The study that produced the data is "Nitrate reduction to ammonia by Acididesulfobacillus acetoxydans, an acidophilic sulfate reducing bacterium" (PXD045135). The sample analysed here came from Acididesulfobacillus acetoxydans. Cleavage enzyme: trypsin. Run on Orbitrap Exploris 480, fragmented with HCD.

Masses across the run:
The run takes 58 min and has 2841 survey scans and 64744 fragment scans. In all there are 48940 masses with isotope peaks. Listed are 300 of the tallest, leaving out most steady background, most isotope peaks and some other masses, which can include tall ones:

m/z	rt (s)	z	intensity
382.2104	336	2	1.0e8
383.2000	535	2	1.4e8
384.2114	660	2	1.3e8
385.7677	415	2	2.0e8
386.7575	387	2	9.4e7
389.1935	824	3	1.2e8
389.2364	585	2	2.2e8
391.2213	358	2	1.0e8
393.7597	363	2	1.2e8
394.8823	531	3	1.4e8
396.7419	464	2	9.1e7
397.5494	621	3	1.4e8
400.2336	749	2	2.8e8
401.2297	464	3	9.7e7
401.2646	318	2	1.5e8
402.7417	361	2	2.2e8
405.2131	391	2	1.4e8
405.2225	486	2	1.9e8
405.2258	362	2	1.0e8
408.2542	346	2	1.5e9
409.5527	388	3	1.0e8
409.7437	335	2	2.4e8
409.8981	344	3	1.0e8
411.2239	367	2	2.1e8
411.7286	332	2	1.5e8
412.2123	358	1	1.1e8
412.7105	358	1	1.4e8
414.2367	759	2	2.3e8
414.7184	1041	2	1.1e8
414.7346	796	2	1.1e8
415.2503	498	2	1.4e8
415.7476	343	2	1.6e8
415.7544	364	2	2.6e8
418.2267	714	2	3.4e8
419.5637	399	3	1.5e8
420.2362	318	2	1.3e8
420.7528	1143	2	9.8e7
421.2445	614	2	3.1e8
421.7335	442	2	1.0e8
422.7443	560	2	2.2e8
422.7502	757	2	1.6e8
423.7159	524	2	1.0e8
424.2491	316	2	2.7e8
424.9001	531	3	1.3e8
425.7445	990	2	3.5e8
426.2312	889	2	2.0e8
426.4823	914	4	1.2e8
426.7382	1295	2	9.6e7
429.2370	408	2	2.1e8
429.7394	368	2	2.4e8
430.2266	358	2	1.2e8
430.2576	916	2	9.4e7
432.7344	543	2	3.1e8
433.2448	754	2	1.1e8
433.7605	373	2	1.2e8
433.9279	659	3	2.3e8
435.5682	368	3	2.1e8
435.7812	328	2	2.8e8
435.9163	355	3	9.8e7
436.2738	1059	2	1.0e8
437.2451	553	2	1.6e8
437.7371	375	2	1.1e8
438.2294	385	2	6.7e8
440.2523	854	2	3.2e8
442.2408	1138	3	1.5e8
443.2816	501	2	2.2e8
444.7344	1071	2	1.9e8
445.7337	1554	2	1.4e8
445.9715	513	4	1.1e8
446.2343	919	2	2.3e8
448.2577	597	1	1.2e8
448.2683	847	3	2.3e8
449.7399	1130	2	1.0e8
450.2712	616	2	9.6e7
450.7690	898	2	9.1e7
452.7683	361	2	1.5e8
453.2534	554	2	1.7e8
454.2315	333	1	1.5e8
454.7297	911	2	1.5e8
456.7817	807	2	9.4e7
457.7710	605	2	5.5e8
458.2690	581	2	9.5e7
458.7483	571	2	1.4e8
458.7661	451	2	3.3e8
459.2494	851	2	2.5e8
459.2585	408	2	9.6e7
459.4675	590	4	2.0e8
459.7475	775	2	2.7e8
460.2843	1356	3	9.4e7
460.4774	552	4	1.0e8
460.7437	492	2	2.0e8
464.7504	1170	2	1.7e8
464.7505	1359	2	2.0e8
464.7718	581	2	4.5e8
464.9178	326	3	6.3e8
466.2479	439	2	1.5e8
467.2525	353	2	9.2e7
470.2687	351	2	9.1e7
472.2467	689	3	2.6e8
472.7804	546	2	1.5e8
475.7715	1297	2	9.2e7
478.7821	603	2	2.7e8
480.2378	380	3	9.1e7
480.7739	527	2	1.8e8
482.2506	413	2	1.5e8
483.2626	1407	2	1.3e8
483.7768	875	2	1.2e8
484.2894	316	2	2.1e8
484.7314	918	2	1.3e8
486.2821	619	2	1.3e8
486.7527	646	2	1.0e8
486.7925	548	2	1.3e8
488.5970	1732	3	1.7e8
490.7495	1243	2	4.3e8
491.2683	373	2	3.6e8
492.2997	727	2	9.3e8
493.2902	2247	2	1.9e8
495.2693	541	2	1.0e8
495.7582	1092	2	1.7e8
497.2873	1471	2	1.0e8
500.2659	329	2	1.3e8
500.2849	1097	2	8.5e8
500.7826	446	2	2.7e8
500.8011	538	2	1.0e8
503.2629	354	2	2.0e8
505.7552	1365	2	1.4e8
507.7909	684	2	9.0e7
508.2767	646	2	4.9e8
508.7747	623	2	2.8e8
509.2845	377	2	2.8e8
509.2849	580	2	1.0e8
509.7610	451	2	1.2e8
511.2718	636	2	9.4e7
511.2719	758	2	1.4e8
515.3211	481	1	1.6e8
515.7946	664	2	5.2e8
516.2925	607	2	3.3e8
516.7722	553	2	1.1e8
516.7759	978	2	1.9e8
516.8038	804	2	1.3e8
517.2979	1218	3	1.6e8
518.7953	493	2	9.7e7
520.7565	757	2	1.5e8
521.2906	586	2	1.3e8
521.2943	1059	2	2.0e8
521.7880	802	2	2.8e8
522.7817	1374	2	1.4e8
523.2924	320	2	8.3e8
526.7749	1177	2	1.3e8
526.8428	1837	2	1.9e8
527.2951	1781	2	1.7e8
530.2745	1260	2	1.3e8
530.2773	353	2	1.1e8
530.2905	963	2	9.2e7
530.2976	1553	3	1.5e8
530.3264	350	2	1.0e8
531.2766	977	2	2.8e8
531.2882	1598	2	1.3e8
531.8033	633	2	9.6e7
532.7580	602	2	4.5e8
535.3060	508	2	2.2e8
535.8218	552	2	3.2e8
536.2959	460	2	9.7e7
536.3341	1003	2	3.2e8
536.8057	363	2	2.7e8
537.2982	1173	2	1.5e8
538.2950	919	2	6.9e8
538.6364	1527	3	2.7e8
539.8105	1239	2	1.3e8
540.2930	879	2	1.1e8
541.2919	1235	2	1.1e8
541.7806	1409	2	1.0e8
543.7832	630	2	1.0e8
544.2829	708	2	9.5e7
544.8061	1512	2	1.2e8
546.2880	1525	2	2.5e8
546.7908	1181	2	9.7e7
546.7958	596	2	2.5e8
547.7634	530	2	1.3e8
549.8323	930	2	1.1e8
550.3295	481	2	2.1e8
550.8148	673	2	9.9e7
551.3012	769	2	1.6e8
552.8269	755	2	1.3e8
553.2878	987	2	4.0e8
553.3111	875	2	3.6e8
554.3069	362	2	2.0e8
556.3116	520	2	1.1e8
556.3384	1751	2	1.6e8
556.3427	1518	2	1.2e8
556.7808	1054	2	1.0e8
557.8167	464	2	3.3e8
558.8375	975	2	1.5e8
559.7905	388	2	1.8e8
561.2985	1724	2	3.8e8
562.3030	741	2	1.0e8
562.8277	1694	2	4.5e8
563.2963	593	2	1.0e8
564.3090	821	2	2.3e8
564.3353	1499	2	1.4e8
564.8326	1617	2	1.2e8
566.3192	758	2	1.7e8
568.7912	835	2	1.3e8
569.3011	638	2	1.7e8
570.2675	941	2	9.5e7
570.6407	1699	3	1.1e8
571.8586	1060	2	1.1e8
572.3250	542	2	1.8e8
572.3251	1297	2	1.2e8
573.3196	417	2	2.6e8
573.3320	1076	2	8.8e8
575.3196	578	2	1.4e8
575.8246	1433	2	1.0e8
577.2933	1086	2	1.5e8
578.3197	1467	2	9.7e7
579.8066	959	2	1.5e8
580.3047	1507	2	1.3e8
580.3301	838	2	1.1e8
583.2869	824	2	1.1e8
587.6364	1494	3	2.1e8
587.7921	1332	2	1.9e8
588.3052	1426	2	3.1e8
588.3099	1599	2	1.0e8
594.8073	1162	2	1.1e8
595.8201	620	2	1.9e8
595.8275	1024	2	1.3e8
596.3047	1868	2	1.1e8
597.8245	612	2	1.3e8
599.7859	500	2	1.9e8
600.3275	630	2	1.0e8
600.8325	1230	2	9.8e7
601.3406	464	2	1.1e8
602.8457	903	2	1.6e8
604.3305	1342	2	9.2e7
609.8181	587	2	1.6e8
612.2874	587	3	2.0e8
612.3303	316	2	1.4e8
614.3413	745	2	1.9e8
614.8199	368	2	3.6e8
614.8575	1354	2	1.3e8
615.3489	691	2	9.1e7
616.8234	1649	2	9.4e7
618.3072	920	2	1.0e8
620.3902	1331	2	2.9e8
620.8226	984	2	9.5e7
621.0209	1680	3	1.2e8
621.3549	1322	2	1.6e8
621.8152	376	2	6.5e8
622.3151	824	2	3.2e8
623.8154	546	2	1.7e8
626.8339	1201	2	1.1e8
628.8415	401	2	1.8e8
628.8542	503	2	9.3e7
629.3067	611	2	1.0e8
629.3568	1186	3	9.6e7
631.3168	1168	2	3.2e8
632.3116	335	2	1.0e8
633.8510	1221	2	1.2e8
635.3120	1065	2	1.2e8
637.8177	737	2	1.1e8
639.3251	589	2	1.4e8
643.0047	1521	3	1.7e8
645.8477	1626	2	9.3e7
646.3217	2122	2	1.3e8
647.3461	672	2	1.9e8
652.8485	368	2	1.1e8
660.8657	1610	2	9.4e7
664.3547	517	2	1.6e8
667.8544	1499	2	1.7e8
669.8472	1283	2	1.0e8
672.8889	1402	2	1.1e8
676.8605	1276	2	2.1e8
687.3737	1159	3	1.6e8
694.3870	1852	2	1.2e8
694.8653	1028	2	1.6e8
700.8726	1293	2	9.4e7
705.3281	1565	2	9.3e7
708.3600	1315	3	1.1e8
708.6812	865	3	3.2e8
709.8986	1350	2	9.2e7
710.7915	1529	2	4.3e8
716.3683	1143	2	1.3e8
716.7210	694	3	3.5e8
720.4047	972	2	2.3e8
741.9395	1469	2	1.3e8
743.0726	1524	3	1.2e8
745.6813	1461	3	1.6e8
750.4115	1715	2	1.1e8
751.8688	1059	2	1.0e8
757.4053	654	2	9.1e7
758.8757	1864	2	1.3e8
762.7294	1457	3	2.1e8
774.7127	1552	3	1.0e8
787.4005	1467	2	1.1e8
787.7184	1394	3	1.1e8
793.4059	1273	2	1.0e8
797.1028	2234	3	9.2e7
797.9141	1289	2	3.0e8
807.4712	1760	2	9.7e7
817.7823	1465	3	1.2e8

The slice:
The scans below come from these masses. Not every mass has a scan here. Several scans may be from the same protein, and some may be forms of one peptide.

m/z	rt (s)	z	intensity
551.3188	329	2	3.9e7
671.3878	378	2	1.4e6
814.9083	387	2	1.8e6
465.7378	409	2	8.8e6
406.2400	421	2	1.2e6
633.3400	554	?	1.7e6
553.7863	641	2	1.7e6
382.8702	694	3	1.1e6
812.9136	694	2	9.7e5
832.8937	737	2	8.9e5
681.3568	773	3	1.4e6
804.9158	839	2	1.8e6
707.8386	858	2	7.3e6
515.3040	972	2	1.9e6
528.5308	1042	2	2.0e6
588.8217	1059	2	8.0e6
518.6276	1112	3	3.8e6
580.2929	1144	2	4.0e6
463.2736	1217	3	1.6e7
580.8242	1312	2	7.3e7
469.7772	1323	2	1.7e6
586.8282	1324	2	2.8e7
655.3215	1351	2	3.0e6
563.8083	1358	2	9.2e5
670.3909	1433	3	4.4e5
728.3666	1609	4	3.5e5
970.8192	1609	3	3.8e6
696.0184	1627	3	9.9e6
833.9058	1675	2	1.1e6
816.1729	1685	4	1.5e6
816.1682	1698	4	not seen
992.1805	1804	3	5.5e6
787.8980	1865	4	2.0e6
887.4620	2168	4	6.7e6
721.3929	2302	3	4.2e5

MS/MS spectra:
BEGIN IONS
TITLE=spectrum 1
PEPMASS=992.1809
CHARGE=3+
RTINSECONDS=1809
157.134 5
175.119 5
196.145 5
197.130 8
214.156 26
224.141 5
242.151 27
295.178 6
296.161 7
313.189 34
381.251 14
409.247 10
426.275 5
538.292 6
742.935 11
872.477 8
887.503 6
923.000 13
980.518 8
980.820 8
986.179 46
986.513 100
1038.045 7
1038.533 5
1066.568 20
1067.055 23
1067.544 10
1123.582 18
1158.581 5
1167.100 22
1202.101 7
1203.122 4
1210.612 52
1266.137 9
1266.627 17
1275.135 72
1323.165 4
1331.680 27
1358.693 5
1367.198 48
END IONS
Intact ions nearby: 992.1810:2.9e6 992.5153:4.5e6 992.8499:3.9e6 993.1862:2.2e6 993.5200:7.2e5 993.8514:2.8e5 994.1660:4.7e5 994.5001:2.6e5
Annotated peaks: y1 = 175.119; a2 = 214.156; b2-H2O = 224.141; b2 = 242.151; b3-H2O = 295.178; b3-NH3 = 296.161; b3 = 313.189; b4-NH3 = 409.247; b4 = 426.275; b5-NH3 = 538.292; y12²⁺ = 742.935; y15²⁺ = 872.477; y7 = 887.503; y16²⁺ = 923.000; precursor-H2O³⁺ = 986.179; precursor-NH3³⁺ = 986.513; y18²⁺ = 1038.045; y19²⁺ = 1066.568; y20²⁺ = 1123.582; y21-NH3²⁺ = 1158.581; y21²⁺ = 1167.100; y22-NH3²⁺ = 1202.101; y22²⁺ = 1210.612; y23-H2O²⁺ = 1266.137; y23-NH3²⁺ = 1266.627; y23²⁺ = 1275.135; y24-NH3²⁺ = 1323.165; y24²⁺ = 1331.680; y25-NH3²⁺ = 1358.693; y25²⁺ = 1367.198
Top candidate: QLAIESSNGTETGSDRTQIVTELQQLR, near certain

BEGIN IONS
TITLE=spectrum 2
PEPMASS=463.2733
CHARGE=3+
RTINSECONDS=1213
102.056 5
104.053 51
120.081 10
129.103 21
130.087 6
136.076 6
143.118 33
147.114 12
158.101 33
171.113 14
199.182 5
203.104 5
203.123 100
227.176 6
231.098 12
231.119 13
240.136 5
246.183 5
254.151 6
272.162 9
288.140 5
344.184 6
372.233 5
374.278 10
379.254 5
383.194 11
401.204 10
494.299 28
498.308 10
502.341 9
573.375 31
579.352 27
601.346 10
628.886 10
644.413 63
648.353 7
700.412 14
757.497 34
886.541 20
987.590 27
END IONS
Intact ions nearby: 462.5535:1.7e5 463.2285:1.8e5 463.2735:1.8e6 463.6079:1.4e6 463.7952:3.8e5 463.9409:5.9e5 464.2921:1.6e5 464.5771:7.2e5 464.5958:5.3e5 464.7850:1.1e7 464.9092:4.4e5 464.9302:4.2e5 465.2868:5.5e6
Annotated peaks: immonium E = 102.056; immonium M = 104.053; y1-H2O = 129.103; y1-NH3 = 130.087; GI-CO internal = 143.118; y1 = 147.114; GI internal = 171.113; TE-CO internal = 203.104; a2 = 203.123; TE internal = 231.098; b2 = 231.119; y2 = 246.183; GIT-H2O internal = 254.151; GIT internal = 272.162; b3 = 288.140; ITE internal = 344.184; y3 = 374.278; y7²⁺ = 379.254; GITE internal = 401.204; y9²⁺ = 494.299; y4 = 502.341; y5 = 573.375; y11²⁺ = 579.352; y12²⁺ = 628.886; y6 = 644.413; y7 = 757.497; y8 = 886.541; y9 = 987.590
Top candidate: MVGITEIAAQKVK, near certain

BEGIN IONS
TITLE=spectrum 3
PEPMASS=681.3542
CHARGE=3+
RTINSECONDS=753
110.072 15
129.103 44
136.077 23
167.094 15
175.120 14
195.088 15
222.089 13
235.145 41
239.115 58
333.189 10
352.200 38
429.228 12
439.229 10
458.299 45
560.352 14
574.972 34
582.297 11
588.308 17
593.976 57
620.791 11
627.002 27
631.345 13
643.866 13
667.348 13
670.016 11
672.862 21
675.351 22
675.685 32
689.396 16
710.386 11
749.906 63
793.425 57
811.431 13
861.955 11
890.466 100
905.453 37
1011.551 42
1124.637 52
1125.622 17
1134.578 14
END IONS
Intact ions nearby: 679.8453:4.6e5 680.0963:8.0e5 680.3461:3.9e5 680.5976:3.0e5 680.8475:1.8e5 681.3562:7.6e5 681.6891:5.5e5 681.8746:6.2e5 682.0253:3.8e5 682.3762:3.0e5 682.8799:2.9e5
Annotated peaks: immonium H = 110.072; immonium Y = 136.077; GH-CO internal = 167.094; y1 = 175.120; GH internal = 195.088; a2 = 235.145; y3 = 333.189; y5 = 560.352; y15³⁺ = 574.972; y16³⁺ = 593.976; b11²⁺ = 620.791; y17³⁺ = 627.002; y11²⁺ = 643.866; precursor-H2O³⁺ = 675.351; precursor-NH3³⁺ = 675.685; y6 = 689.396; y13²⁺ = 749.906; y14²⁺ = 793.425; y15²⁺ = 861.955; y16²⁺ = 890.466
Top candidate: YVGHSPDRQEALEKVTGR, near certain
Probable co-eluting peptide: THLSLTHDPTLK/2 at m/z 681.88, with b2 = 239.115; b3 = 352.200; b4 = 439.229; y4 = 458.299; y6 = 710.386; y7 = 811.431; b8 = 905.453; y9 = 1011.551; y10 = 1124.637

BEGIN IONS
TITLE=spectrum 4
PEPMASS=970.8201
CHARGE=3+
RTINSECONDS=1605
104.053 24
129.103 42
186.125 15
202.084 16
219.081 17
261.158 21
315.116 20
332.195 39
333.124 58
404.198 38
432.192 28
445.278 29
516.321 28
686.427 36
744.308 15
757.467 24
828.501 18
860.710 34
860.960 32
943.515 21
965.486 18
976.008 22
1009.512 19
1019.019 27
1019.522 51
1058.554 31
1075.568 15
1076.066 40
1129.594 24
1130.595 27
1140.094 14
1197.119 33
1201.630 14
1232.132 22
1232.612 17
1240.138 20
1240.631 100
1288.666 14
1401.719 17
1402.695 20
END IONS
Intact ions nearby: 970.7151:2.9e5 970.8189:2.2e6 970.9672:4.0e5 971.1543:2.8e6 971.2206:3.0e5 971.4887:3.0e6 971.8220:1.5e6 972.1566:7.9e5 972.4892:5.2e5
Annotated peaks: immonium M = 104.053; y1-H2O = 129.103; SN internal = 202.084; b2 = 219.081; y2 = 261.158; b3-H2O = 315.116; y3 = 332.195; b3 = 333.124; a4 = 404.198; b4 = 432.192; y4 = 445.278; y5 = 516.321; y7 = 686.427; b7-NH3 = 744.308; y8 = 757.467; y9 = 828.501; y10 = 943.515; y21²⁺ = 1019.019; y21²⁺ M+1 = 1019.522; y11 = 1058.554; y22²⁺ = 1075.568; y12 = 1129.594; y23-H2O²⁺ = 1130.595; y25²⁺ = 1240.138; y15 = 1401.719
Top candidate: MSNVSNQLSSGYKINSAADDAAGLAIANK, near certain

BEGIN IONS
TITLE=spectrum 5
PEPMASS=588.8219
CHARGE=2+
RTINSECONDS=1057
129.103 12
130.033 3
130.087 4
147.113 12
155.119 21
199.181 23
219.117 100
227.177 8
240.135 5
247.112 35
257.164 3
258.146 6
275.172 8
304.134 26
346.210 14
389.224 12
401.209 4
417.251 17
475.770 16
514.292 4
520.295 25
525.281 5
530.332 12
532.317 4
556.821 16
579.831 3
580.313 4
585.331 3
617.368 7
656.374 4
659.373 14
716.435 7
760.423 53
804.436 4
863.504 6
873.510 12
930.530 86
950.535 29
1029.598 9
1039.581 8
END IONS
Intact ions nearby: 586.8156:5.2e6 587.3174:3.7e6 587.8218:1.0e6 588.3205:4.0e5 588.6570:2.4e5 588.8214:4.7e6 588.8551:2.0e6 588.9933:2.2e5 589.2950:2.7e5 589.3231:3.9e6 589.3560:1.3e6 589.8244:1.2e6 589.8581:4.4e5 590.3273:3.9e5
Annotated peaks: y1-H2O = 129.103; y1-NH3 = 130.087; y1 = 147.113; a2 = 219.117; b3-CH4SO = 240.135; b2 = 247.112; y2-H2O = 257.164; y2-NH3 = 258.146; y2 = 275.172; b3 = 304.134; y3 = 346.210; y4 = 417.251; y5 = 530.332; precursor-CH4SO²⁺ = 556.821; precursor-NH3²⁺ = 580.313; y6 = 659.373; y7 = 760.423; y8 = 873.510; y9 = 930.530; y10 = 1029.598
Top candidate: M(+15.99)VGITEIAAQK, near certain
Probable co-eluting peptide: LISFVKENVK/2 at m/z 588.86, with b2 = 227.177; y5 = 617.368; y6 = 716.435; y7 = 863.504; y8 = 950.535

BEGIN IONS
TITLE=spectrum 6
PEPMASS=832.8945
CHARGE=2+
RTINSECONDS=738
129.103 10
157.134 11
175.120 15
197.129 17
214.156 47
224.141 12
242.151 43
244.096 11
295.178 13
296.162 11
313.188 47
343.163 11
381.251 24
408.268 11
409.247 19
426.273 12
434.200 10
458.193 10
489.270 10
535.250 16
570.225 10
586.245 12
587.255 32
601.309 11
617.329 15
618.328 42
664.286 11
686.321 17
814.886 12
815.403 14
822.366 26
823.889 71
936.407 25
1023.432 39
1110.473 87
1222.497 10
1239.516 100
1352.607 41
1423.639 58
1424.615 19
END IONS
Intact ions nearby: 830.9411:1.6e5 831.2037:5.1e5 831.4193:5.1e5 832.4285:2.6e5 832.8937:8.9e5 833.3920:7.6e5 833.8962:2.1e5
Compared with scan 1, this peptide measures about 1309.75 Da lighter. Shared peaks include that scan's b2, b3, b4 and y1.
Annotated peaks: y1 = 175.120; a2 = 214.156; b2-H2O = 224.141; b2 = 242.151; b3-H2O = 295.178; b3-NH3 = 296.162; b3 = 313.188; b4-NH3 = 409.247; b4 = 426.273; y4 = 434.200; y5 = 535.250; y6 = 664.286; y8 = 822.366; precursor-H2O²⁺ = 823.889; y9 = 936.407; y10 = 1023.432; y11 = 1110.473; y12-NH3 = 1222.497; y12 = 1239.516; y13 = 1352.607; y14 = 1423.639
Top candidate: QLAIESSNGTETGSDR, near certain

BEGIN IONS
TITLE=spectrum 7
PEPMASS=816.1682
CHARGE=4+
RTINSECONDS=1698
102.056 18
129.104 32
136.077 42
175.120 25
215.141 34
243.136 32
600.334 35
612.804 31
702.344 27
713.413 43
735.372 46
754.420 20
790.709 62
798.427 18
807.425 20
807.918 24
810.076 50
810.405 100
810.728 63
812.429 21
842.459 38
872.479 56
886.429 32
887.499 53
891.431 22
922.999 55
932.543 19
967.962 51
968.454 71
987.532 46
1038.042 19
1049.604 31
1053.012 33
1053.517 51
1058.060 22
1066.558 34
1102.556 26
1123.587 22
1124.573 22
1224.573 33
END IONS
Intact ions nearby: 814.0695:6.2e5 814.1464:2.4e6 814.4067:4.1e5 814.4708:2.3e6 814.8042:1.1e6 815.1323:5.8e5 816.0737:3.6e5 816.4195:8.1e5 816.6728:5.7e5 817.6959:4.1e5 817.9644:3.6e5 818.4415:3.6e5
Against scan 1, this peptide measures about 287.12 Da heavier. Shared peaks include that scan's y1, y7, y15²⁺, y16²⁺, y18²⁺, y19²⁺ and y20²⁺. Moved by the same mass: that scan's b4 to 713.413 (b6 here).
Annotated peaks: immonium E = 102.056; y1 = 175.120; b5 = 600.334; b6 = 713.413; b7 = 842.459; y15²⁺ = 872.479; y7 = 887.499; y16²⁺ = 922.999; y17²⁺ = 987.532; y18²⁺ = 1038.042; y19-NH3²⁺ = 1058.060; y19²⁺ = 1066.558; y20²⁺ = 1123.587
Top candidate: MRQLAIESSNGTETGSDRTQIVTELQQLR, very likely

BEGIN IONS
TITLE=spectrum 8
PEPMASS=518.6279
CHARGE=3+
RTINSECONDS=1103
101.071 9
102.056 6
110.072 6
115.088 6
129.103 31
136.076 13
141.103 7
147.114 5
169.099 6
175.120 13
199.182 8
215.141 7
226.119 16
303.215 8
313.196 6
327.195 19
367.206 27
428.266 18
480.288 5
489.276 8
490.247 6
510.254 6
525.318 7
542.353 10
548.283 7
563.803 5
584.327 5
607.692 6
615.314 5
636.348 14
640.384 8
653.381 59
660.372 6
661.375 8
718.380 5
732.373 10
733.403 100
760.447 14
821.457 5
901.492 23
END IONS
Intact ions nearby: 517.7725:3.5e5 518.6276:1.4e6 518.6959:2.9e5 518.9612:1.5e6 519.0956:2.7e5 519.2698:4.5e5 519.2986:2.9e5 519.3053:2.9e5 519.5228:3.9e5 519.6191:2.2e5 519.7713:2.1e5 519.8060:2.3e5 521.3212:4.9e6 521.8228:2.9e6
Annotated peaks: immonium Q = 101.071; immonium E = 102.056; PA-CO internal = 141.103; PA internal = 169.099; y1 = 175.120; PQ internal = 226.119; y2 = 303.215; b5²⁺ = 327.195; y6²⁺ = 367.206; b3 = 428.266; y4 = 489.276; b4 = 525.318; y10²⁺ = 563.803; y5 = 636.348; b5 = 653.381; y6 = 733.403; b7 = 821.457; y8 = 901.492
Top candidate: KWLPQPAPFGEKR, near certain

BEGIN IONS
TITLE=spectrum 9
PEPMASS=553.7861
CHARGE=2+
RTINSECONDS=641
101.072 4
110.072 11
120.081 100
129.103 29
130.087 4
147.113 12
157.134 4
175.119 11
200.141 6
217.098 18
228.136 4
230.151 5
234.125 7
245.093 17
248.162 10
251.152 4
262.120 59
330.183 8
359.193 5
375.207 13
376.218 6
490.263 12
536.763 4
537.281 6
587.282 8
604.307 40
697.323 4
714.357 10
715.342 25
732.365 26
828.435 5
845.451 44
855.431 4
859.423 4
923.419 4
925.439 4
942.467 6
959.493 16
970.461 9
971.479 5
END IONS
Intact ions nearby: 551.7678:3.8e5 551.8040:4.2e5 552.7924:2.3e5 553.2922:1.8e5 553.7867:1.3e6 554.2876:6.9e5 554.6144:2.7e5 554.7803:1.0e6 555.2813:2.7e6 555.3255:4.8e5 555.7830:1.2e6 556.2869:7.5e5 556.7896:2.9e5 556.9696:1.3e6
Annotated peaks: immonium Q = 101.072; immonium F = 120.081; y1-H2O = 129.103; y1-NH3 = 130.087; y1 = 147.113; NL-CO internal = 200.141; NL internal = 228.136; y2-H2O = 230.151; a2 = 234.125; b2-NH3 = 245.093; y2 = 248.162; b2 = 262.120; y3-NH3 = 359.193; b3 = 375.207; y3 = 376.218; y4 = 490.263; y5-NH3 = 587.282; y5 = 604.307; y6-H2O = 714.357; y6-NH3 = 715.342; y6 = 732.365; y7 = 845.451; y8-NH3 = 942.467; y8 = 959.493
Top candidate: FNLQNNQTK, near certain

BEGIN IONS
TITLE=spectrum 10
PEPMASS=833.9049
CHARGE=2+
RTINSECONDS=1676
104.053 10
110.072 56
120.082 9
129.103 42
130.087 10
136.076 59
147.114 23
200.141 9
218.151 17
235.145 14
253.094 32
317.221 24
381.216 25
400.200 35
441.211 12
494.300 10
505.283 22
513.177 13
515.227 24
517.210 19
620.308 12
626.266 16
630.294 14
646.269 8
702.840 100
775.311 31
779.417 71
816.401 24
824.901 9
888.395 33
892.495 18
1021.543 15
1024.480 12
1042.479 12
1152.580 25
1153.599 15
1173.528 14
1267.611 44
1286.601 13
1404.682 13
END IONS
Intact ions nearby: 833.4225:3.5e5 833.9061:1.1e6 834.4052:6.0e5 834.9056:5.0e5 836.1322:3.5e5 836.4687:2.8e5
Annotated peaks: immonium M = 104.053; immonium H = 110.072; y1-H2O = 129.103; y1-NH3 = 130.087; immonium Y = 136.076; y1 = 147.114; y2-H2O = 200.141; y2 = 218.151; a2 = 235.145; HD internal = 253.094; y3 = 381.216; b3 = 400.200; y4 = 494.300; HDME internal = 513.177; b4 = 515.227; b5 = 646.269; y12²⁺ = 702.840; b6 = 775.311; y7 = 779.417; precursor-H2O²⁺ = 824.901; b7 = 888.395; y8 = 892.495; y9 = 1021.543; b9 = 1042.479; y10 = 1152.580; y11 = 1267.611; b11 = 1286.601; y12 = 1404.682
Top candidate: YVHDMELPGMLYAK, near certain

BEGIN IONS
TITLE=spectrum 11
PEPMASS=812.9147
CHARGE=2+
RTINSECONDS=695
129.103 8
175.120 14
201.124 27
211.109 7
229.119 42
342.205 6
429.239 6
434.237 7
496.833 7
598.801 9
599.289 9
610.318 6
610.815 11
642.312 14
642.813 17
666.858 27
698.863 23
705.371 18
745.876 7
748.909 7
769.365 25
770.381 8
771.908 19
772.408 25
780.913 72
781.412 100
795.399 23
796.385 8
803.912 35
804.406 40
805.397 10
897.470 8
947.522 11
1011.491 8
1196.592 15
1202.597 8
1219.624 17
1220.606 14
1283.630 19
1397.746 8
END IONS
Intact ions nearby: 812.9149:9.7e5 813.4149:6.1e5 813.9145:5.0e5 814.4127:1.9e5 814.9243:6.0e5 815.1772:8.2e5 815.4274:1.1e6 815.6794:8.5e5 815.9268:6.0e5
Annotated peaks: y1 = 175.120; a2 = 201.124; b2-H2O = 211.109; b2 = 229.119; b3 = 342.205; b4 = 429.239; y3-NH3 = 434.237; y10²⁺ = 598.801; y11-CH4SO²⁺ = 610.318; y11²⁺ = 642.312; y11²⁺ M+1 = 642.813; y12-CH4SO²⁺ = 666.858; y12²⁺ = 698.863; y6-CH4SO = 705.371; y6 = 769.365; precursor-CH4SO²⁺ = 780.913; precursor-CH4SO²⁺ M+1 = 781.412; precursor-H2O²⁺ = 803.912; precursor-NH3²⁺ = 804.406; y7 = 897.470; y8 = 1011.491; y10 = 1196.592; y11-CH4SO = 1219.624; y11 = 1283.630
Top candidate: EVISGQNKGNM(+15.99)YLR, near certain

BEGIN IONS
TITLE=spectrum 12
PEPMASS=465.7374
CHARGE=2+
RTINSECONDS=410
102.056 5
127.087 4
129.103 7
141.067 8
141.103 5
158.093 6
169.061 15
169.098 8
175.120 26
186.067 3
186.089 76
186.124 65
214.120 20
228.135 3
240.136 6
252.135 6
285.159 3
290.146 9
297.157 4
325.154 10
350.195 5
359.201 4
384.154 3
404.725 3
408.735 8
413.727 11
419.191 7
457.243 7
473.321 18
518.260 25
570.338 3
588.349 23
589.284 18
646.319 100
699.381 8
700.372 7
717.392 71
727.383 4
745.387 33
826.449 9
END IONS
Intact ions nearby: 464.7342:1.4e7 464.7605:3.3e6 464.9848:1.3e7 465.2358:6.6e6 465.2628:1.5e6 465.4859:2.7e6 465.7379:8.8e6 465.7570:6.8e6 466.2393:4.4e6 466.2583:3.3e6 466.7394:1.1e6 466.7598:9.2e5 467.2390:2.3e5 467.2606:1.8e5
Annotated peaks: immonium E = 102.056; a2 = 158.093; b2-NH3 = 169.061; y1 = 175.120; b2 = 186.089; NV-CO internal = 186.124; NV internal = 214.120; VGA internal = 228.135; b3 = 285.159; y2 = 290.146; b4-NH3 = 325.154; y3 = 419.191; y4 = 518.260; y6 = 646.319; y7-H2O = 727.383; y7 = 745.387
Top candidate: ANVGAVEDR, near certain

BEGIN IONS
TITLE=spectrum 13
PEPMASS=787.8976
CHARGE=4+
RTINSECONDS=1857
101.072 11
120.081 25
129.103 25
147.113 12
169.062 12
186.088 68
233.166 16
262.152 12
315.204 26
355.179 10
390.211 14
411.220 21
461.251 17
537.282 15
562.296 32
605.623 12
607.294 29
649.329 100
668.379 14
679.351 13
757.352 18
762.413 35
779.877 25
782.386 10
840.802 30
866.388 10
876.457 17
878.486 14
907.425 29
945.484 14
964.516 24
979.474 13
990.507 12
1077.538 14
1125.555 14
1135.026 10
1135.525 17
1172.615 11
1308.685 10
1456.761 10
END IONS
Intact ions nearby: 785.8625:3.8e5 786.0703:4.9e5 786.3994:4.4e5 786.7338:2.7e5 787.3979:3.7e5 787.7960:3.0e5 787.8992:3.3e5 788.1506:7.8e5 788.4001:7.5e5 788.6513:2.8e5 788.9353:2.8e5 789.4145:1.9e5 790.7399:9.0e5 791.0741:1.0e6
Annotated peaks: immonium Q = 101.072; immonium F = 120.081; b2-NH3 = 169.062; b2 = 186.088; y2 = 262.152; y3 = 390.211; y4 = 461.251; y5 = 562.296; y6 = 649.329; b13²⁺ = 679.351; y7 = 762.413; y8 = 876.457; y9 = 990.507; y10 = 1077.538; b14 = 1456.761
Top candidate: ANVGAVEDRLNFAVTNLGTESNNLSTAQSR, very likely

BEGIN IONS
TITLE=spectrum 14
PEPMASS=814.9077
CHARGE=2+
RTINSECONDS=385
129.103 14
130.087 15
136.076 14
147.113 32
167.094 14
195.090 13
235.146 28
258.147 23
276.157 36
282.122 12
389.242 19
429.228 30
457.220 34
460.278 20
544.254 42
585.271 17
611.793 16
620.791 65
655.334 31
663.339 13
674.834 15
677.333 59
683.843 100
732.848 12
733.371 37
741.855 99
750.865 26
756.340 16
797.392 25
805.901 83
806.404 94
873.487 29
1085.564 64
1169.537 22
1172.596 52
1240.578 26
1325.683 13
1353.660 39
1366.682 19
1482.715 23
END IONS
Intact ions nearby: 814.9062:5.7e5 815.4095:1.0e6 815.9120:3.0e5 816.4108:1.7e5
Against scan 3, the neutral mass is about 413.24 Da lighter. Shared peaks include scan 3's b11²⁺. Moved by the same mass, divided by the ion's charge: that scan's y5 to 147.113 (y1 here), y6 to 276.157 (y2 here), y15²⁺ to 655.334 (y11²⁺ here), y16²⁺ to 683.843 (y12²⁺ here).
Annotated peaks: y1-H2O = 129.103; y1-NH3 = 130.087; immonium Y = 136.076; y1 = 147.113; GH-CO internal = 167.094; GH internal = 195.090; a2 = 235.146; y2-H2O = 258.147; y2 = 276.157; GHS internal = 282.122; y3 = 389.242; a4 = 429.228; b4 = 457.220; y4 = 460.278; b5 = 544.254; b10²⁺ = 585.271; b11-H2O²⁺ = 611.793; b11²⁺ = 620.791; y11²⁺ = 655.334; y12-H2O²⁺ = 674.834; b12²⁺ = 677.333; y12²⁺ = 683.843; b13-H2O²⁺ = 732.848; y13²⁺ = 733.371; b13²⁺ = 741.855; b7 = 756.340; precursor-H2O²⁺ = 805.901; precursor-NH3²⁺ = 806.404; y7 = 873.487; y9 = 1085.564; b10 = 1169.537; y10 = 1172.596; b11 = 1240.578; b12 = 1353.660; y12 = 1366.682; b13 = 1482.715
Top candidate: YVGHSPDRQEALEK, near certain

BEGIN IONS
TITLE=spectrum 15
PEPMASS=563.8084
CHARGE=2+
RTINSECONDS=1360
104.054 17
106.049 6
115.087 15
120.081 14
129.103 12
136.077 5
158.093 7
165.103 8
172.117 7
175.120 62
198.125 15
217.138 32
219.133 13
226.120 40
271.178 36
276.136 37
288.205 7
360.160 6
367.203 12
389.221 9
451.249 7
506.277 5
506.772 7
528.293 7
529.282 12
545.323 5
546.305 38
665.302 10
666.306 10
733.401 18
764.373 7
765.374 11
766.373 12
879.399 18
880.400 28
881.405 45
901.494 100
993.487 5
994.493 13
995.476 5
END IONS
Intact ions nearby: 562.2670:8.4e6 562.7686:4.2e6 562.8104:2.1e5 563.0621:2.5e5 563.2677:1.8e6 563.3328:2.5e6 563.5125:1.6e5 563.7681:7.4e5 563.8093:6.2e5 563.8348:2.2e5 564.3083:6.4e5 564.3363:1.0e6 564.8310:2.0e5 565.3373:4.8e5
Annotated peaks: immonium F = 120.081; y1-NH3 = 158.093; y1 = 175.120; a2 = 198.125; b2 = 226.120; y6²⁺ = 367.203; y8²⁺ = 451.249; y9-H2O²⁺ = 506.277; y9-NH3²⁺ = 506.772; y6 = 733.401; y8 = 901.494
Top candidate: PQPAPFGEKR, toss-up

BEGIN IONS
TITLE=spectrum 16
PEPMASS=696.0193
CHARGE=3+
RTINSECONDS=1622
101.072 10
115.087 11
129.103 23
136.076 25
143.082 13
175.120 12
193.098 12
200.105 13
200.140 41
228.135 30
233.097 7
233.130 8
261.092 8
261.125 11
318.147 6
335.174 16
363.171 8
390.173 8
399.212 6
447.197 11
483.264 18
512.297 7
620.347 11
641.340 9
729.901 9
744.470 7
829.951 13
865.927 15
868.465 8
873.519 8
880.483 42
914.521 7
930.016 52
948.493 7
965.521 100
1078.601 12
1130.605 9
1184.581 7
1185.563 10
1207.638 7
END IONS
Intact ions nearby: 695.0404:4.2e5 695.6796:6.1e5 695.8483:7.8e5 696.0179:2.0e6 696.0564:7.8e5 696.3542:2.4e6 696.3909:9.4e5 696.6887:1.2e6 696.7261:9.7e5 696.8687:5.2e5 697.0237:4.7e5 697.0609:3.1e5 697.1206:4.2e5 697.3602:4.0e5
Annotated peaks: a2 = 115.087; immonium Y = 136.076; b2 = 143.082; y1 = 175.120; b3 = 200.105; NI-CO internal = 200.140; NI internal = 228.135; PY-CO internal = 233.130; PY internal = 261.125; GPY internal = 318.147; a4 = 335.174; b4 = 363.171; y3 = 399.212; y8²⁺ = 483.264; y4 = 512.297; y5 = 641.340; y7 = 868.465; y8-NH3 = 948.493; y8 = 965.521; y9 = 1078.601; y10 = 1207.638
Top candidate: AAGYAGAGPYEIPNIELHSR, near certain

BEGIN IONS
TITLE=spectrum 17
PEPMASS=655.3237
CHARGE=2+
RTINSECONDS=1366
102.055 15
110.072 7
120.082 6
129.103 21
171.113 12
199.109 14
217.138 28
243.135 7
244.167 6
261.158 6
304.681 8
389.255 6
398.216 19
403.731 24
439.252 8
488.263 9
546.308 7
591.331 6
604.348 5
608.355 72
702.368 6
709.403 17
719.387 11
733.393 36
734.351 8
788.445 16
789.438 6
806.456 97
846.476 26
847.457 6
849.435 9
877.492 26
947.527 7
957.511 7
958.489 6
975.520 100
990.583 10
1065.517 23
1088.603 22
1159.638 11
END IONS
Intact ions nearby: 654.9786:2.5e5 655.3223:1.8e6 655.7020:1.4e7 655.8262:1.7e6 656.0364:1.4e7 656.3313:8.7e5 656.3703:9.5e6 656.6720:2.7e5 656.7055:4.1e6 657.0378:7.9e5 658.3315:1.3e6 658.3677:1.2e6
Annotated peaks: immonium E = 102.055; immonium F = 120.082; y1-H2O = 129.103; a2 = 217.138; y2 = 244.167; y6 = 702.368; y7 = 849.435; y9 = 1065.517
Top candidate: MISEFVTEEPK, very likely
Probable co-eluting peptide: KIFSQELEIAPTPLHNK/3 at m/z 655.70, with y2 = 261.158; b3 = 389.255; y3 = 398.216; b5 = 604.348; y5 = 608.355; y6 = 709.403; b6 = 733.393; y7 = 806.456; b7 = 846.476; y8 = 877.492; b8 = 975.520; b9 = 1088.603; b10 = 1159.638

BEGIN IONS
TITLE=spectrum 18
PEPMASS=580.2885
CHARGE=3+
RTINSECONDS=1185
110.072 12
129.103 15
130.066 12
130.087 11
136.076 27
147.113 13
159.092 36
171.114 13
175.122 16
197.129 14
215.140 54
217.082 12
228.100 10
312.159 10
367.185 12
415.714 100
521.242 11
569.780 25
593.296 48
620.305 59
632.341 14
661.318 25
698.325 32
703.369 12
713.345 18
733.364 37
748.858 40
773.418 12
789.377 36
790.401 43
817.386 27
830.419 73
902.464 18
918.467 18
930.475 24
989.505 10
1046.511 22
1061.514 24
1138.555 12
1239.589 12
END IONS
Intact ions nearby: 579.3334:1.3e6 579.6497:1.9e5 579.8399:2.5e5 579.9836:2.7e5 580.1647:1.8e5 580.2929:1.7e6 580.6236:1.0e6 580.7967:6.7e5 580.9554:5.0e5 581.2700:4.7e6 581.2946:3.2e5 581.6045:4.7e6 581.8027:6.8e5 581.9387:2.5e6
Annotated peaks: y1-H2O = 129.103; y2-NH3²⁺ = 130.066; y1-NH3 = 130.087; immonium Y = 136.076; y1 = 147.113; immonium W = 159.092; a2 = 215.140; y10²⁺ = 569.780; y11²⁺ = 620.305; y5 = 632.341; y6 = 703.369; y12²⁺ = 713.345; y13²⁺ = 748.858; y7 = 790.401; y8 = 918.467; y10 = 1138.555; y11 = 1239.589
Top candidate: EIAWTGYQSAAEREK, near certain
Probable co-eluting peptide: GSTTGNYMLSHPDFSK/3 at m/z 581.27, with y5 = 593.296; y7 = 817.386; y8 = 930.475; y9 = 1061.514

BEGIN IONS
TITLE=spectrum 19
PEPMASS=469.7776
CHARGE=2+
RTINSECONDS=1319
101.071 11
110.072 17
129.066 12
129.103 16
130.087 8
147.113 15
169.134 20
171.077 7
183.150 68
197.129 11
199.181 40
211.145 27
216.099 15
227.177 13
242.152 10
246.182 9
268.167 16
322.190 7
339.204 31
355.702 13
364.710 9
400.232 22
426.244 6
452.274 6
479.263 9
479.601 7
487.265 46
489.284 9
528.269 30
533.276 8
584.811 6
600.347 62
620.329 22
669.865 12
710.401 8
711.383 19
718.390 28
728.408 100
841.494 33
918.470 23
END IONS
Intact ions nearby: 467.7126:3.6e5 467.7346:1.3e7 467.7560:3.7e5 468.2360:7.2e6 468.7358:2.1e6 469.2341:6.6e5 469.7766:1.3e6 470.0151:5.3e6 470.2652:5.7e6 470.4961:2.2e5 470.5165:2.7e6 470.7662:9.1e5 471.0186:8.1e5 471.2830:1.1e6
Annotated peaks: immonium Q = 101.071; AG internal = 129.066; a2 = 183.150; b2 = 211.145; LQ internal = 242.152; b3 = 339.204; y7-H2O²⁺ = 355.702; y7²⁺ = 364.710; y4 = 400.232; y5 = 487.265; y6 = 600.347; y7-H2O = 710.401; y7-NH3 = 711.383; y7 = 728.408; y8 = 841.494
Top candidate: PLQLSPAGR, near certain

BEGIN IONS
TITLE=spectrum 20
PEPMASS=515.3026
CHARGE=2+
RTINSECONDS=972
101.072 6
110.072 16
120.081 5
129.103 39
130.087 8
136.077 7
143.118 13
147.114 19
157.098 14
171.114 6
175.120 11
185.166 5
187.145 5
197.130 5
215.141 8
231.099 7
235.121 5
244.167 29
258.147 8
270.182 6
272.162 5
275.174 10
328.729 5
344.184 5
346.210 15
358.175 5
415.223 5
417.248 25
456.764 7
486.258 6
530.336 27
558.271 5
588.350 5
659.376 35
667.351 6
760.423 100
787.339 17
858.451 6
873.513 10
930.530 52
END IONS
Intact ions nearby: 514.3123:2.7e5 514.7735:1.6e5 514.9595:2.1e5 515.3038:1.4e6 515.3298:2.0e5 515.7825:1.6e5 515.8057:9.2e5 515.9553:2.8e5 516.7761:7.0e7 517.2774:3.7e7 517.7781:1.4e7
Compared with scan 5, the neutral mass is about 147.04 Da lighter. Shared peaks include that scan's y2, y3, y4, y5, y6, y7, y8 and y9. Moved by the same mass: scan 5's b3 to 157.098 (b2 here).
Annotated peaks: immonium Q = 101.072; a2 = 129.103; y1-NH3 = 130.087; GI-CO internal = 143.118; y1 = 147.114; b2 = 157.098; GI internal = 171.114; IT-CO internal = 187.145; IT-H2O internal = 197.130; IT internal = 215.141; TE internal = 231.099; y2-NH3 = 258.147; b3 = 270.182; GIT internal = 272.162; y2 = 275.174; ITE internal = 344.184; y3 = 346.210; TEIA internal = 415.223; y4 = 417.248; y9-H2O²⁺ = 456.764; y5 = 530.336; y6 = 659.376; y7 = 760.423; y8 = 873.513; y9 = 930.530
Top candidate: VGITEIAAQK, near certain

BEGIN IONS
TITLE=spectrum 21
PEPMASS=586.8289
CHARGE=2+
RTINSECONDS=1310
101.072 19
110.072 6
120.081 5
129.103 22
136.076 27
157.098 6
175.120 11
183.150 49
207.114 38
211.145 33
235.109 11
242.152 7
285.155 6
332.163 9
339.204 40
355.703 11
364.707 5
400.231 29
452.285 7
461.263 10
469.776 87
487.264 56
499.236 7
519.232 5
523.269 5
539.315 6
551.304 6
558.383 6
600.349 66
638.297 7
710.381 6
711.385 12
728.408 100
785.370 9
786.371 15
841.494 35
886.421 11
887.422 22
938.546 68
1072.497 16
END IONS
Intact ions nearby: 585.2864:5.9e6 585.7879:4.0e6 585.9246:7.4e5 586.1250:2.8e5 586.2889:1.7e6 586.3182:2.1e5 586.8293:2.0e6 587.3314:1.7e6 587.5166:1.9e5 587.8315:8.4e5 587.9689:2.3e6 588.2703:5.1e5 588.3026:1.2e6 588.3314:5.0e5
Against scan 19, the neutral mass is about 234.10 Da heavier. The two peak together, so the shorter may have broken off the longer in the ion source. Recurring here: that scan's y4, y5, y6, y7, y7²⁺ and y8.
Annotated peaks: immonium Q = 101.072; immonium Y = 136.076; y1 = 175.120; PL-CO internal = 183.150; a2 = 207.114; PL internal = 211.145; b2 = 235.109; LQ internal = 242.152; b3 = 332.163; PLQ internal = 339.204; y7-H2O²⁺ = 355.703; y7²⁺ = 364.707; y4 = 400.231; PLQL internal = 452.285; y9-NH3²⁺ = 461.263; y9²⁺ = 469.776; y5 = 487.264; y10²⁺ = 551.304; y6 = 600.349; y7-NH3 = 711.385; y7 = 728.408; y8 = 841.494; y9 = 938.546
Top candidate: AYPLQLSPAGR, near certain

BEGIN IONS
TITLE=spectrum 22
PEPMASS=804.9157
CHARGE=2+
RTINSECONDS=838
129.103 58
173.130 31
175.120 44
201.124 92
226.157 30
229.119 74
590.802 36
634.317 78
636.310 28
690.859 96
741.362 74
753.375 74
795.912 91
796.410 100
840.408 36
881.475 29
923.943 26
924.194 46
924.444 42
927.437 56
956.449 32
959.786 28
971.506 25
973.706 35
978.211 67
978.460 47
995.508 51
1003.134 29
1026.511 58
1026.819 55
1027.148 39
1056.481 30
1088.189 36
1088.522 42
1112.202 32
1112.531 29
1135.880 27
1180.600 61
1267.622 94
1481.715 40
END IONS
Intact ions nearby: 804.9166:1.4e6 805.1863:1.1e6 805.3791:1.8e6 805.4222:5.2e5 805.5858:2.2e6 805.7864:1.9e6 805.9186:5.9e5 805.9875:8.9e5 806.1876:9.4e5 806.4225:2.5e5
Relative to scan 11, the neutral mass is about 16.00 Da lighter. Shared peaks include scan 11's b2 and y1. Shifted by that mass, divided by the ion's charge: scan 11's y6 to 753.375, y7 to 881.475, y8 to 995.508, y10 to 1180.600, y10²⁺ to 590.802.
Annotated peaks: y1 = 175.120; a2 = 201.124; b2 = 229.119; y10²⁺ = 590.802; y11²⁺ = 634.317; y12²⁺ = 690.859; y6 = 753.375; precursor-H2O²⁺ = 795.912; precursor-NH3²⁺ = 796.410; y7 = 881.475; y8 = 995.508; y10 = 1180.600; y11 = 1267.622
Top candidate: EVISGQNKGNMYLR, near certain
Probable co-eluting peptide: ISESNSAAGKAEGSGRPAEDGESAGPKPAEKESGFNAFER/5 at m/z 805.18, with y5 = 636.310; y7 = 840.408; y8 = 927.437; y9 = 1056.481; y13 = 1481.715

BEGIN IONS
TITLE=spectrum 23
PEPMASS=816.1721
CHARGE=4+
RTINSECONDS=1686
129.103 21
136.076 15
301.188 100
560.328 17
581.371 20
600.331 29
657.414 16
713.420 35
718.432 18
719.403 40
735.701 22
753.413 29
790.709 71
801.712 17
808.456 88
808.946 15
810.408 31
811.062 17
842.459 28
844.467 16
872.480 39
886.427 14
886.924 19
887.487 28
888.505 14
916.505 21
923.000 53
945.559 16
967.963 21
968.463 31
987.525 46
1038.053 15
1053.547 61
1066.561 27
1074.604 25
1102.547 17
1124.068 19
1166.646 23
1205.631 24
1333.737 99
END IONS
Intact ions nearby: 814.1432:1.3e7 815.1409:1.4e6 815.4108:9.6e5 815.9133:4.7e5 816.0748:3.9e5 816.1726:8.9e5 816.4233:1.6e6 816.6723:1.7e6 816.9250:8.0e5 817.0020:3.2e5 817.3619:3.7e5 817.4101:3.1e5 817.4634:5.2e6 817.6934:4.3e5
The same precursor as scan 7 and at about the same time. Shared peaks include scan 7's b6, b7, y7, y15²⁺, y16²⁺, y17²⁺, y18²⁺ and y19²⁺.
Annotated peaks: b5 = 600.331; y5 = 657.414; b6 = 713.420; b7 = 842.459; y15²⁺ = 872.480; y7 = 887.487; y16²⁺ = 923.000; y17²⁺ = 987.525; y18²⁺ = 1038.053; y19²⁺ = 1066.561
Top candidate: MRQLAIESSNGTETGSDRTQIVTELQQLR, very likely

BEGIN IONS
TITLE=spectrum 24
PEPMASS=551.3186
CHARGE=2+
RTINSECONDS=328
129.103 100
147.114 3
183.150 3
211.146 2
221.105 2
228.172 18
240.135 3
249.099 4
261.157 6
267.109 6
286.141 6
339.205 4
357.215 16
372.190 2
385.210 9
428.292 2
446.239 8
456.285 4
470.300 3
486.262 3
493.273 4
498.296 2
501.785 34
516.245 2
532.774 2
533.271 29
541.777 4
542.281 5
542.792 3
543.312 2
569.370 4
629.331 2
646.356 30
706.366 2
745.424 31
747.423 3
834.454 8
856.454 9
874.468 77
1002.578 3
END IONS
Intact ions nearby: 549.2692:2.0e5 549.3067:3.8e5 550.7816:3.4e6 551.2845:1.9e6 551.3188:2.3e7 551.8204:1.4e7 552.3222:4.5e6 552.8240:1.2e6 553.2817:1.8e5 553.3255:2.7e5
Annotated peaks: y1-H2O = 129.103; y1 = 147.114; b2-NH3 = 211.146; b2 = 228.172; y2 = 261.157; b3-H2O = 339.205; b3 = 357.215; y3-NH3 = 372.190; a4 = 428.292; y4 = 446.239; b4 = 456.285; KEVI internal = 470.300; y9-NH3²⁺ = 493.273; y9²⁺ = 501.785; y5-NH3 = 516.245; y5 = 533.271; b5 = 569.370; y6-NH3 = 629.331; y6 = 646.356; y7 = 745.424; y8-H2O = 856.454; y8 = 874.468
Top candidate: VKEVISGQNK, near certain

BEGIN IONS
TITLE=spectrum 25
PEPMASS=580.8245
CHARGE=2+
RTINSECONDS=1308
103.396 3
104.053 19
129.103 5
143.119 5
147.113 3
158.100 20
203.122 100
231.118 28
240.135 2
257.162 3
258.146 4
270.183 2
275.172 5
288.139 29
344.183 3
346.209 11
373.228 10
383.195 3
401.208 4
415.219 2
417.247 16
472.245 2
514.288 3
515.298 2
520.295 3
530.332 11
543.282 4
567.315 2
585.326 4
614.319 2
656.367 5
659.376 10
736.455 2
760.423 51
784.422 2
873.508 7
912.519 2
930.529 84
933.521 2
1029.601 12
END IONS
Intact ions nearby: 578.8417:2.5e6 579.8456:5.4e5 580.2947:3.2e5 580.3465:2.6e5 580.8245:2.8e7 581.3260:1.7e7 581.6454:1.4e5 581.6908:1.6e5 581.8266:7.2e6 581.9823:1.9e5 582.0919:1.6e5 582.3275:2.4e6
Compared with scan 5, this peptide measures about 15.99 Da lighter. Recurring here: scan 5's y3, y4, y5, y6, y7, y8, y9 and y10. Shifted by that mass: scan 5's b2 to 231.118, b3 to 288.139.
Annotated peaks: immonium M = 104.053; y1-H2O = 129.103; y1 = 147.113; a2 = 203.122; b2 = 231.118; y2-H2O = 257.162; y2-NH3 = 258.146; VGI internal = 270.183; y2 = 275.172; b3 = 288.139; ITE internal = 344.183; y3 = 346.209; GITE internal = 401.208; TEIA internal = 415.219; y4 = 417.247; y10²⁺ = 515.298; y5 = 530.332; y6 = 659.376; y7 = 760.423; y8 = 873.508; y9-H2O = 912.519; y9 = 930.529; y10 = 1029.601
Top candidate: MVGITEIAAQK, near certain

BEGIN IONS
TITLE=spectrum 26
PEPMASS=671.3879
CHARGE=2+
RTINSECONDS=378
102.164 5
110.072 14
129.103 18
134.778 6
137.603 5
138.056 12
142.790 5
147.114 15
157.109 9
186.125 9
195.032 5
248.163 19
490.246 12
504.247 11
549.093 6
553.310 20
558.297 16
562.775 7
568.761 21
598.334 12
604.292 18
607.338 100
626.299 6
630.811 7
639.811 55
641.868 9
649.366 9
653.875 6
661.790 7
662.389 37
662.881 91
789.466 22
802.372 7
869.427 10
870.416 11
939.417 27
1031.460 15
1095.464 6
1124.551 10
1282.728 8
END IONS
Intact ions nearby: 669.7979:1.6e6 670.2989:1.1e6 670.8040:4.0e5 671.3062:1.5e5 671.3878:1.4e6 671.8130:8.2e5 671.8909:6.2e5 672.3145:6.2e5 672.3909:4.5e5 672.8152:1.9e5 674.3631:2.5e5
Annotated peaks: y1-H2O = 129.103; y1 = 147.114; y2 = 248.163; b5 = 553.310; b12²⁺ = 598.334; precursor-H2O²⁺ = 662.389; precursor-NH3²⁺ = 662.881; y8 = 789.466
Top candidate: RLAPDRGSGLATK, very likely
Probable co-eluting peptide: AM(+15.99)GKHEDFYTK/2 at m/z 671.81, with y4 = 558.297; y6 = 802.372; b9 = 1095.464; y9 = 1124.551

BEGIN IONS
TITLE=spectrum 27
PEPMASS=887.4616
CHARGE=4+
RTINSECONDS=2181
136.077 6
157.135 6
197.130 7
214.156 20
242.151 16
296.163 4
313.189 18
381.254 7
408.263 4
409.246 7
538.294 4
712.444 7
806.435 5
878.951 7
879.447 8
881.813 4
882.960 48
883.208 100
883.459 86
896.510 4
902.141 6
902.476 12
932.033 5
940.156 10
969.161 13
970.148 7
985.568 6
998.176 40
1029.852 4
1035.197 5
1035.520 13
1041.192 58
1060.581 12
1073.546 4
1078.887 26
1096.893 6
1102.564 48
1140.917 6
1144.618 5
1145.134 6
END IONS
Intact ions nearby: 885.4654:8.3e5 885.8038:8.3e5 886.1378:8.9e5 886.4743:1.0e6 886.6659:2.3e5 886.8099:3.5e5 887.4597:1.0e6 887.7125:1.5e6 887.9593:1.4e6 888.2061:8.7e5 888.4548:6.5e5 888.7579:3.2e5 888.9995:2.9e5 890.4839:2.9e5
Annotated peaks: a2 = 214.156; b2 = 242.151; y5²⁺ = 296.163; b3 = 313.189; b4-H2O = 408.263; b4-NH3 = 409.246; b5-NH3 = 538.294; y21³⁺ = 806.435; precursor-H2O⁴⁺ = 882.960; precursor-NH3⁴⁺ = 883.208; precursor-NH3⁴⁺ M+1 = 883.459; y24³⁺ = 902.141; y24³⁺ M+1 = 902.476; y25³⁺ = 940.156; y26³⁺ = 969.161; y27³⁺ = 998.176; b20-H2O²⁺ = 1035.520; y28³⁺ = 1041.192; y29³⁺ = 1078.887; y30³⁺ = 1102.564
Top candidate: QLAIESSNGTETGSDRTQIVTELQQLRSEISR, very likely

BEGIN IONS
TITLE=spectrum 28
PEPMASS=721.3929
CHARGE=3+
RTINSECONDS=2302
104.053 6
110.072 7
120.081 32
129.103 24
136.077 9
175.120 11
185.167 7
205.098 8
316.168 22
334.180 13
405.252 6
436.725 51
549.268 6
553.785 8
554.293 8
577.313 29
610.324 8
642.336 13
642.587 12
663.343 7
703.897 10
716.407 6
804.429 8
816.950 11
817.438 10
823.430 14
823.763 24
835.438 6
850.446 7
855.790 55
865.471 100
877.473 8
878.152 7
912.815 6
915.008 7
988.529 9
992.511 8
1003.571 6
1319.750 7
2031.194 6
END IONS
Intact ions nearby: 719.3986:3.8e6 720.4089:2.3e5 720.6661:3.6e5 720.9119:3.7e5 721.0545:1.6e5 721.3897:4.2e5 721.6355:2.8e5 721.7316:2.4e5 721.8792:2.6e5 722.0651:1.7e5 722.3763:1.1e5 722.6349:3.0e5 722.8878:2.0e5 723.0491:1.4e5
Annotated peaks: immonium F = 120.081; immonium Y = 136.077; y1 = 175.120; b3-H2O = 316.168; b3 = 334.180; y13²⁺ = 703.897; y15²⁺ = 816.950; b16-NH3²⁺ = 850.446; y16²⁺ = 865.471; y17²⁺ = 915.008; y18²⁺ = 988.529
Top candidate: VSFVPPEYRAEAIISGLASR, very likely

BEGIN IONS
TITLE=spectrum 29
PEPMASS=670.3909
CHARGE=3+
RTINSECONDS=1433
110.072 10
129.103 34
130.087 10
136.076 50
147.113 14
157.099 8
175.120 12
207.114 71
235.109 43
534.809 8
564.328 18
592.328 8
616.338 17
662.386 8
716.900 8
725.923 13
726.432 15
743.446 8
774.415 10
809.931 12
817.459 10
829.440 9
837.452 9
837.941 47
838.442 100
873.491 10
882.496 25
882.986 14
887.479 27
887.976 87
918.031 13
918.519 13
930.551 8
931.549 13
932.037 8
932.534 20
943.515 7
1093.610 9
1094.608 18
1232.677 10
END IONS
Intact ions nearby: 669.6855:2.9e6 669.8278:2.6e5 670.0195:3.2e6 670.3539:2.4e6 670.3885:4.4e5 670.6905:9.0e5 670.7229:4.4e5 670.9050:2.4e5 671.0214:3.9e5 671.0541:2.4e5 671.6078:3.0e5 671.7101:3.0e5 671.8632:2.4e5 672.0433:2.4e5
Annotated peaks: y1-H2O = 129.103; y1-NH3 = 130.087; y1 = 147.113; y10²⁺ = 564.328; b13²⁺ = 725.923; b16-H2O²⁺ = 873.491; b8 = 882.496; b17²⁺ = 932.037
Top candidate: VLLARAEEARDILPESVK, toss-up

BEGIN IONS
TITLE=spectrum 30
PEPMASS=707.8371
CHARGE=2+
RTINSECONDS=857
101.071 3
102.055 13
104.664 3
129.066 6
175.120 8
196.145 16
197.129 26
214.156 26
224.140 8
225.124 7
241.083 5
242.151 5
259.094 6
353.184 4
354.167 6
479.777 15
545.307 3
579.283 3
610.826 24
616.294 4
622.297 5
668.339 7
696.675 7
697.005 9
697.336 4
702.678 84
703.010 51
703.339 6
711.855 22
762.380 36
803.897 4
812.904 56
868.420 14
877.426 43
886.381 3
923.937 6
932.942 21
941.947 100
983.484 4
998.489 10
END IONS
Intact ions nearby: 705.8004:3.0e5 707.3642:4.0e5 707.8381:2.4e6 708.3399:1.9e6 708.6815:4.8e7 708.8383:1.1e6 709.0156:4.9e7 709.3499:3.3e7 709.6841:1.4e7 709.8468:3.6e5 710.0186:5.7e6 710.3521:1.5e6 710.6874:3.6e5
Annotated peaks: immonium Q = 101.071; y9 = 983.484
Top candidate: MSNVSNQLSSGYK, toss-up

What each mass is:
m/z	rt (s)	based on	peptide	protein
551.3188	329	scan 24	VKEVISGQNK	FeS cluster biogenesis (A0A8S0WN96)
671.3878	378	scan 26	RLAPDRGSGLATK	CRISPR-associated protein, Cmr3 (A0A8S0Y4A1)
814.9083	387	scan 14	YVGHSPDRQEALEK	4-hydroxybenzoyl-CoA reductase subunit alpha (A0A8S0WN18)
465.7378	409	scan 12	ANVGAVEDR	Flagellin (A0A8S0Y4S5)
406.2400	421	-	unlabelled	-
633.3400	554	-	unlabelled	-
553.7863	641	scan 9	FNLQNNQTK	Flagellin (A0A8S0Y4S5)
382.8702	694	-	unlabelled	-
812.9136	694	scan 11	EVISGQNKGNM(+15.99)YLR	FeS cluster biogenesis (A0A8S0WN96)
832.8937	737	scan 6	QLAIESSNGTETGSDR	Flagellin (A0A8S0Y4S5)
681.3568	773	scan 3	YVGHSPDRQEALEKVTGR	4-hydroxybenzoyl-CoA reductase subunit alpha (A0A8S0WN18)
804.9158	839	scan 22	EVISGQNKGNMYLR	FeS cluster biogenesis (A0A8S0WN96)
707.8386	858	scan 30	MSNVSNQLSSGYK (uncertain)	Flagellin (A0A8S0Y4S5), if the peptide is right
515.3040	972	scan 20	VGITEIAAQK	FeS cluster biogenesis (A0A8S0WN96)
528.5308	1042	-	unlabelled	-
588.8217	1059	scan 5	M(+15.99)VGITEIAAQK	FeS cluster biogenesis (A0A8S0WN96)
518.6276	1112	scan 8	KWLPQPAPFGEKR	CRISPR-associated protein, Cmr3 (A0A8S0Y4A1)
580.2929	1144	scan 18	EIAWTGYQSAAEREK	4-hydroxybenzoyl-CoA reductase subunit alpha (A0A8S0WN18)
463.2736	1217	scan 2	MVGITEIAAQKVK	FeS cluster biogenesis (A0A8S0WN96)
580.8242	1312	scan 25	MVGITEIAAQK	FeS cluster biogenesis (A0A8S0WN96)
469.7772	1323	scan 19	PLQLSPAGR	CRISPR-associated protein, Cmr3 (A0A8S0Y4A1)
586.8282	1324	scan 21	AYPLQLSPAGR	CRISPR-associated protein, Cmr3 (A0A8S0Y4A1)
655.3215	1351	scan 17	MISEFVTEEPK	CRISPR-associated protein, Cmr3 (A0A8S0Y4A1)
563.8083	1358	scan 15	PQPAPFGEKR (only a guess)	CRISPR-associated protein, Cmr3 (A0A8S0Y4A1), if the peptide is right
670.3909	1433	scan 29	VLLARAEEARDILPESVK (uncertain)	uroporphyrinogen-III C-methyltransferase (A0A8S0X5L2), if the peptide is right
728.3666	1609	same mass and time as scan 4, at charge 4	MSNVSNQLSSGYKINSAADDAAGLAIANK	Flagellin (A0A8S0Y4S5)
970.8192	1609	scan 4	MSNVSNQLSSGYKINSAADDAAGLAIANK	Flagellin (A0A8S0Y4S5)
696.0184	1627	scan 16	AAGYAGAGPYEIPNIELHSR	4-hydroxybenzoyl-CoA reductase subunit alpha (A0A8S0WN18)
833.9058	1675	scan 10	YVHDMELPGMLYAK	4-hydroxybenzoyl-CoA reductase subunit alpha (A0A8S0WN18)
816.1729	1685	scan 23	MRQLAIESSNGTETGSDRTQIVTELQQLR	Flagellin (A0A8S0Y4S5)
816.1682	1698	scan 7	MRQLAIESSNGTETGSDRTQIVTELQQLR	Flagellin (A0A8S0Y4S5)
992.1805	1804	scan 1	QLAIESSNGTETGSDRTQIVTELQQLR	Flagellin (A0A8S0Y4S5)
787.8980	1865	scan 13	ANVGAVEDRLNFAVTNLGTESNNLSTAQSR	Flagellin (A0A8S0Y4S5)
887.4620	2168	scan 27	QLAIESSNGTETGSDRTQIVTELQQLRSEISR	Flagellin (A0A8S0Y4S5)
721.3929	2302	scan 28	VSFVPPEYRAEAIISGLASR	uroporphyrinogen-III C-methyltransferase (A0A8S0X5L2)

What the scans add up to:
- Scans 1, 4, 6, 7, 9, 12, 13, 23 and 27: 8 peptides of Flagellin (DEACI_2053, A0A8S0Y4S5). These scans cover residues 16-53, 92-125 and 214-243 of its 285 residues. Scan 30 may belong here too.
- Scans 2, 5, 11, 20, 22, 24 and 25: 5 peptides of FeS cluster biogenesis (DEACI_1807, A0A8S0WN96). These scans cover residues 1-27 of its 34 residues.
- Scans 3, 10, 14, 16 and 18: 5 peptides of 4-hydroxybenzoyl-CoA reductase subunit alpha (DEACI_1597, A0A8S0WN18). These scans cover residues 20-37, 40-53, 347-366 and 443-457 of its 797 residues.
- Scans 8, 17, 19, 21 and 26: 5 peptides of CRISPR-associated protein, Cmr3 (DEACI_0432, A0A8S0Y4A1). These scans cover residues 100-110, 156-166, 190-202 and 238-250 of its 361 residues. Scan 15 may belong here too.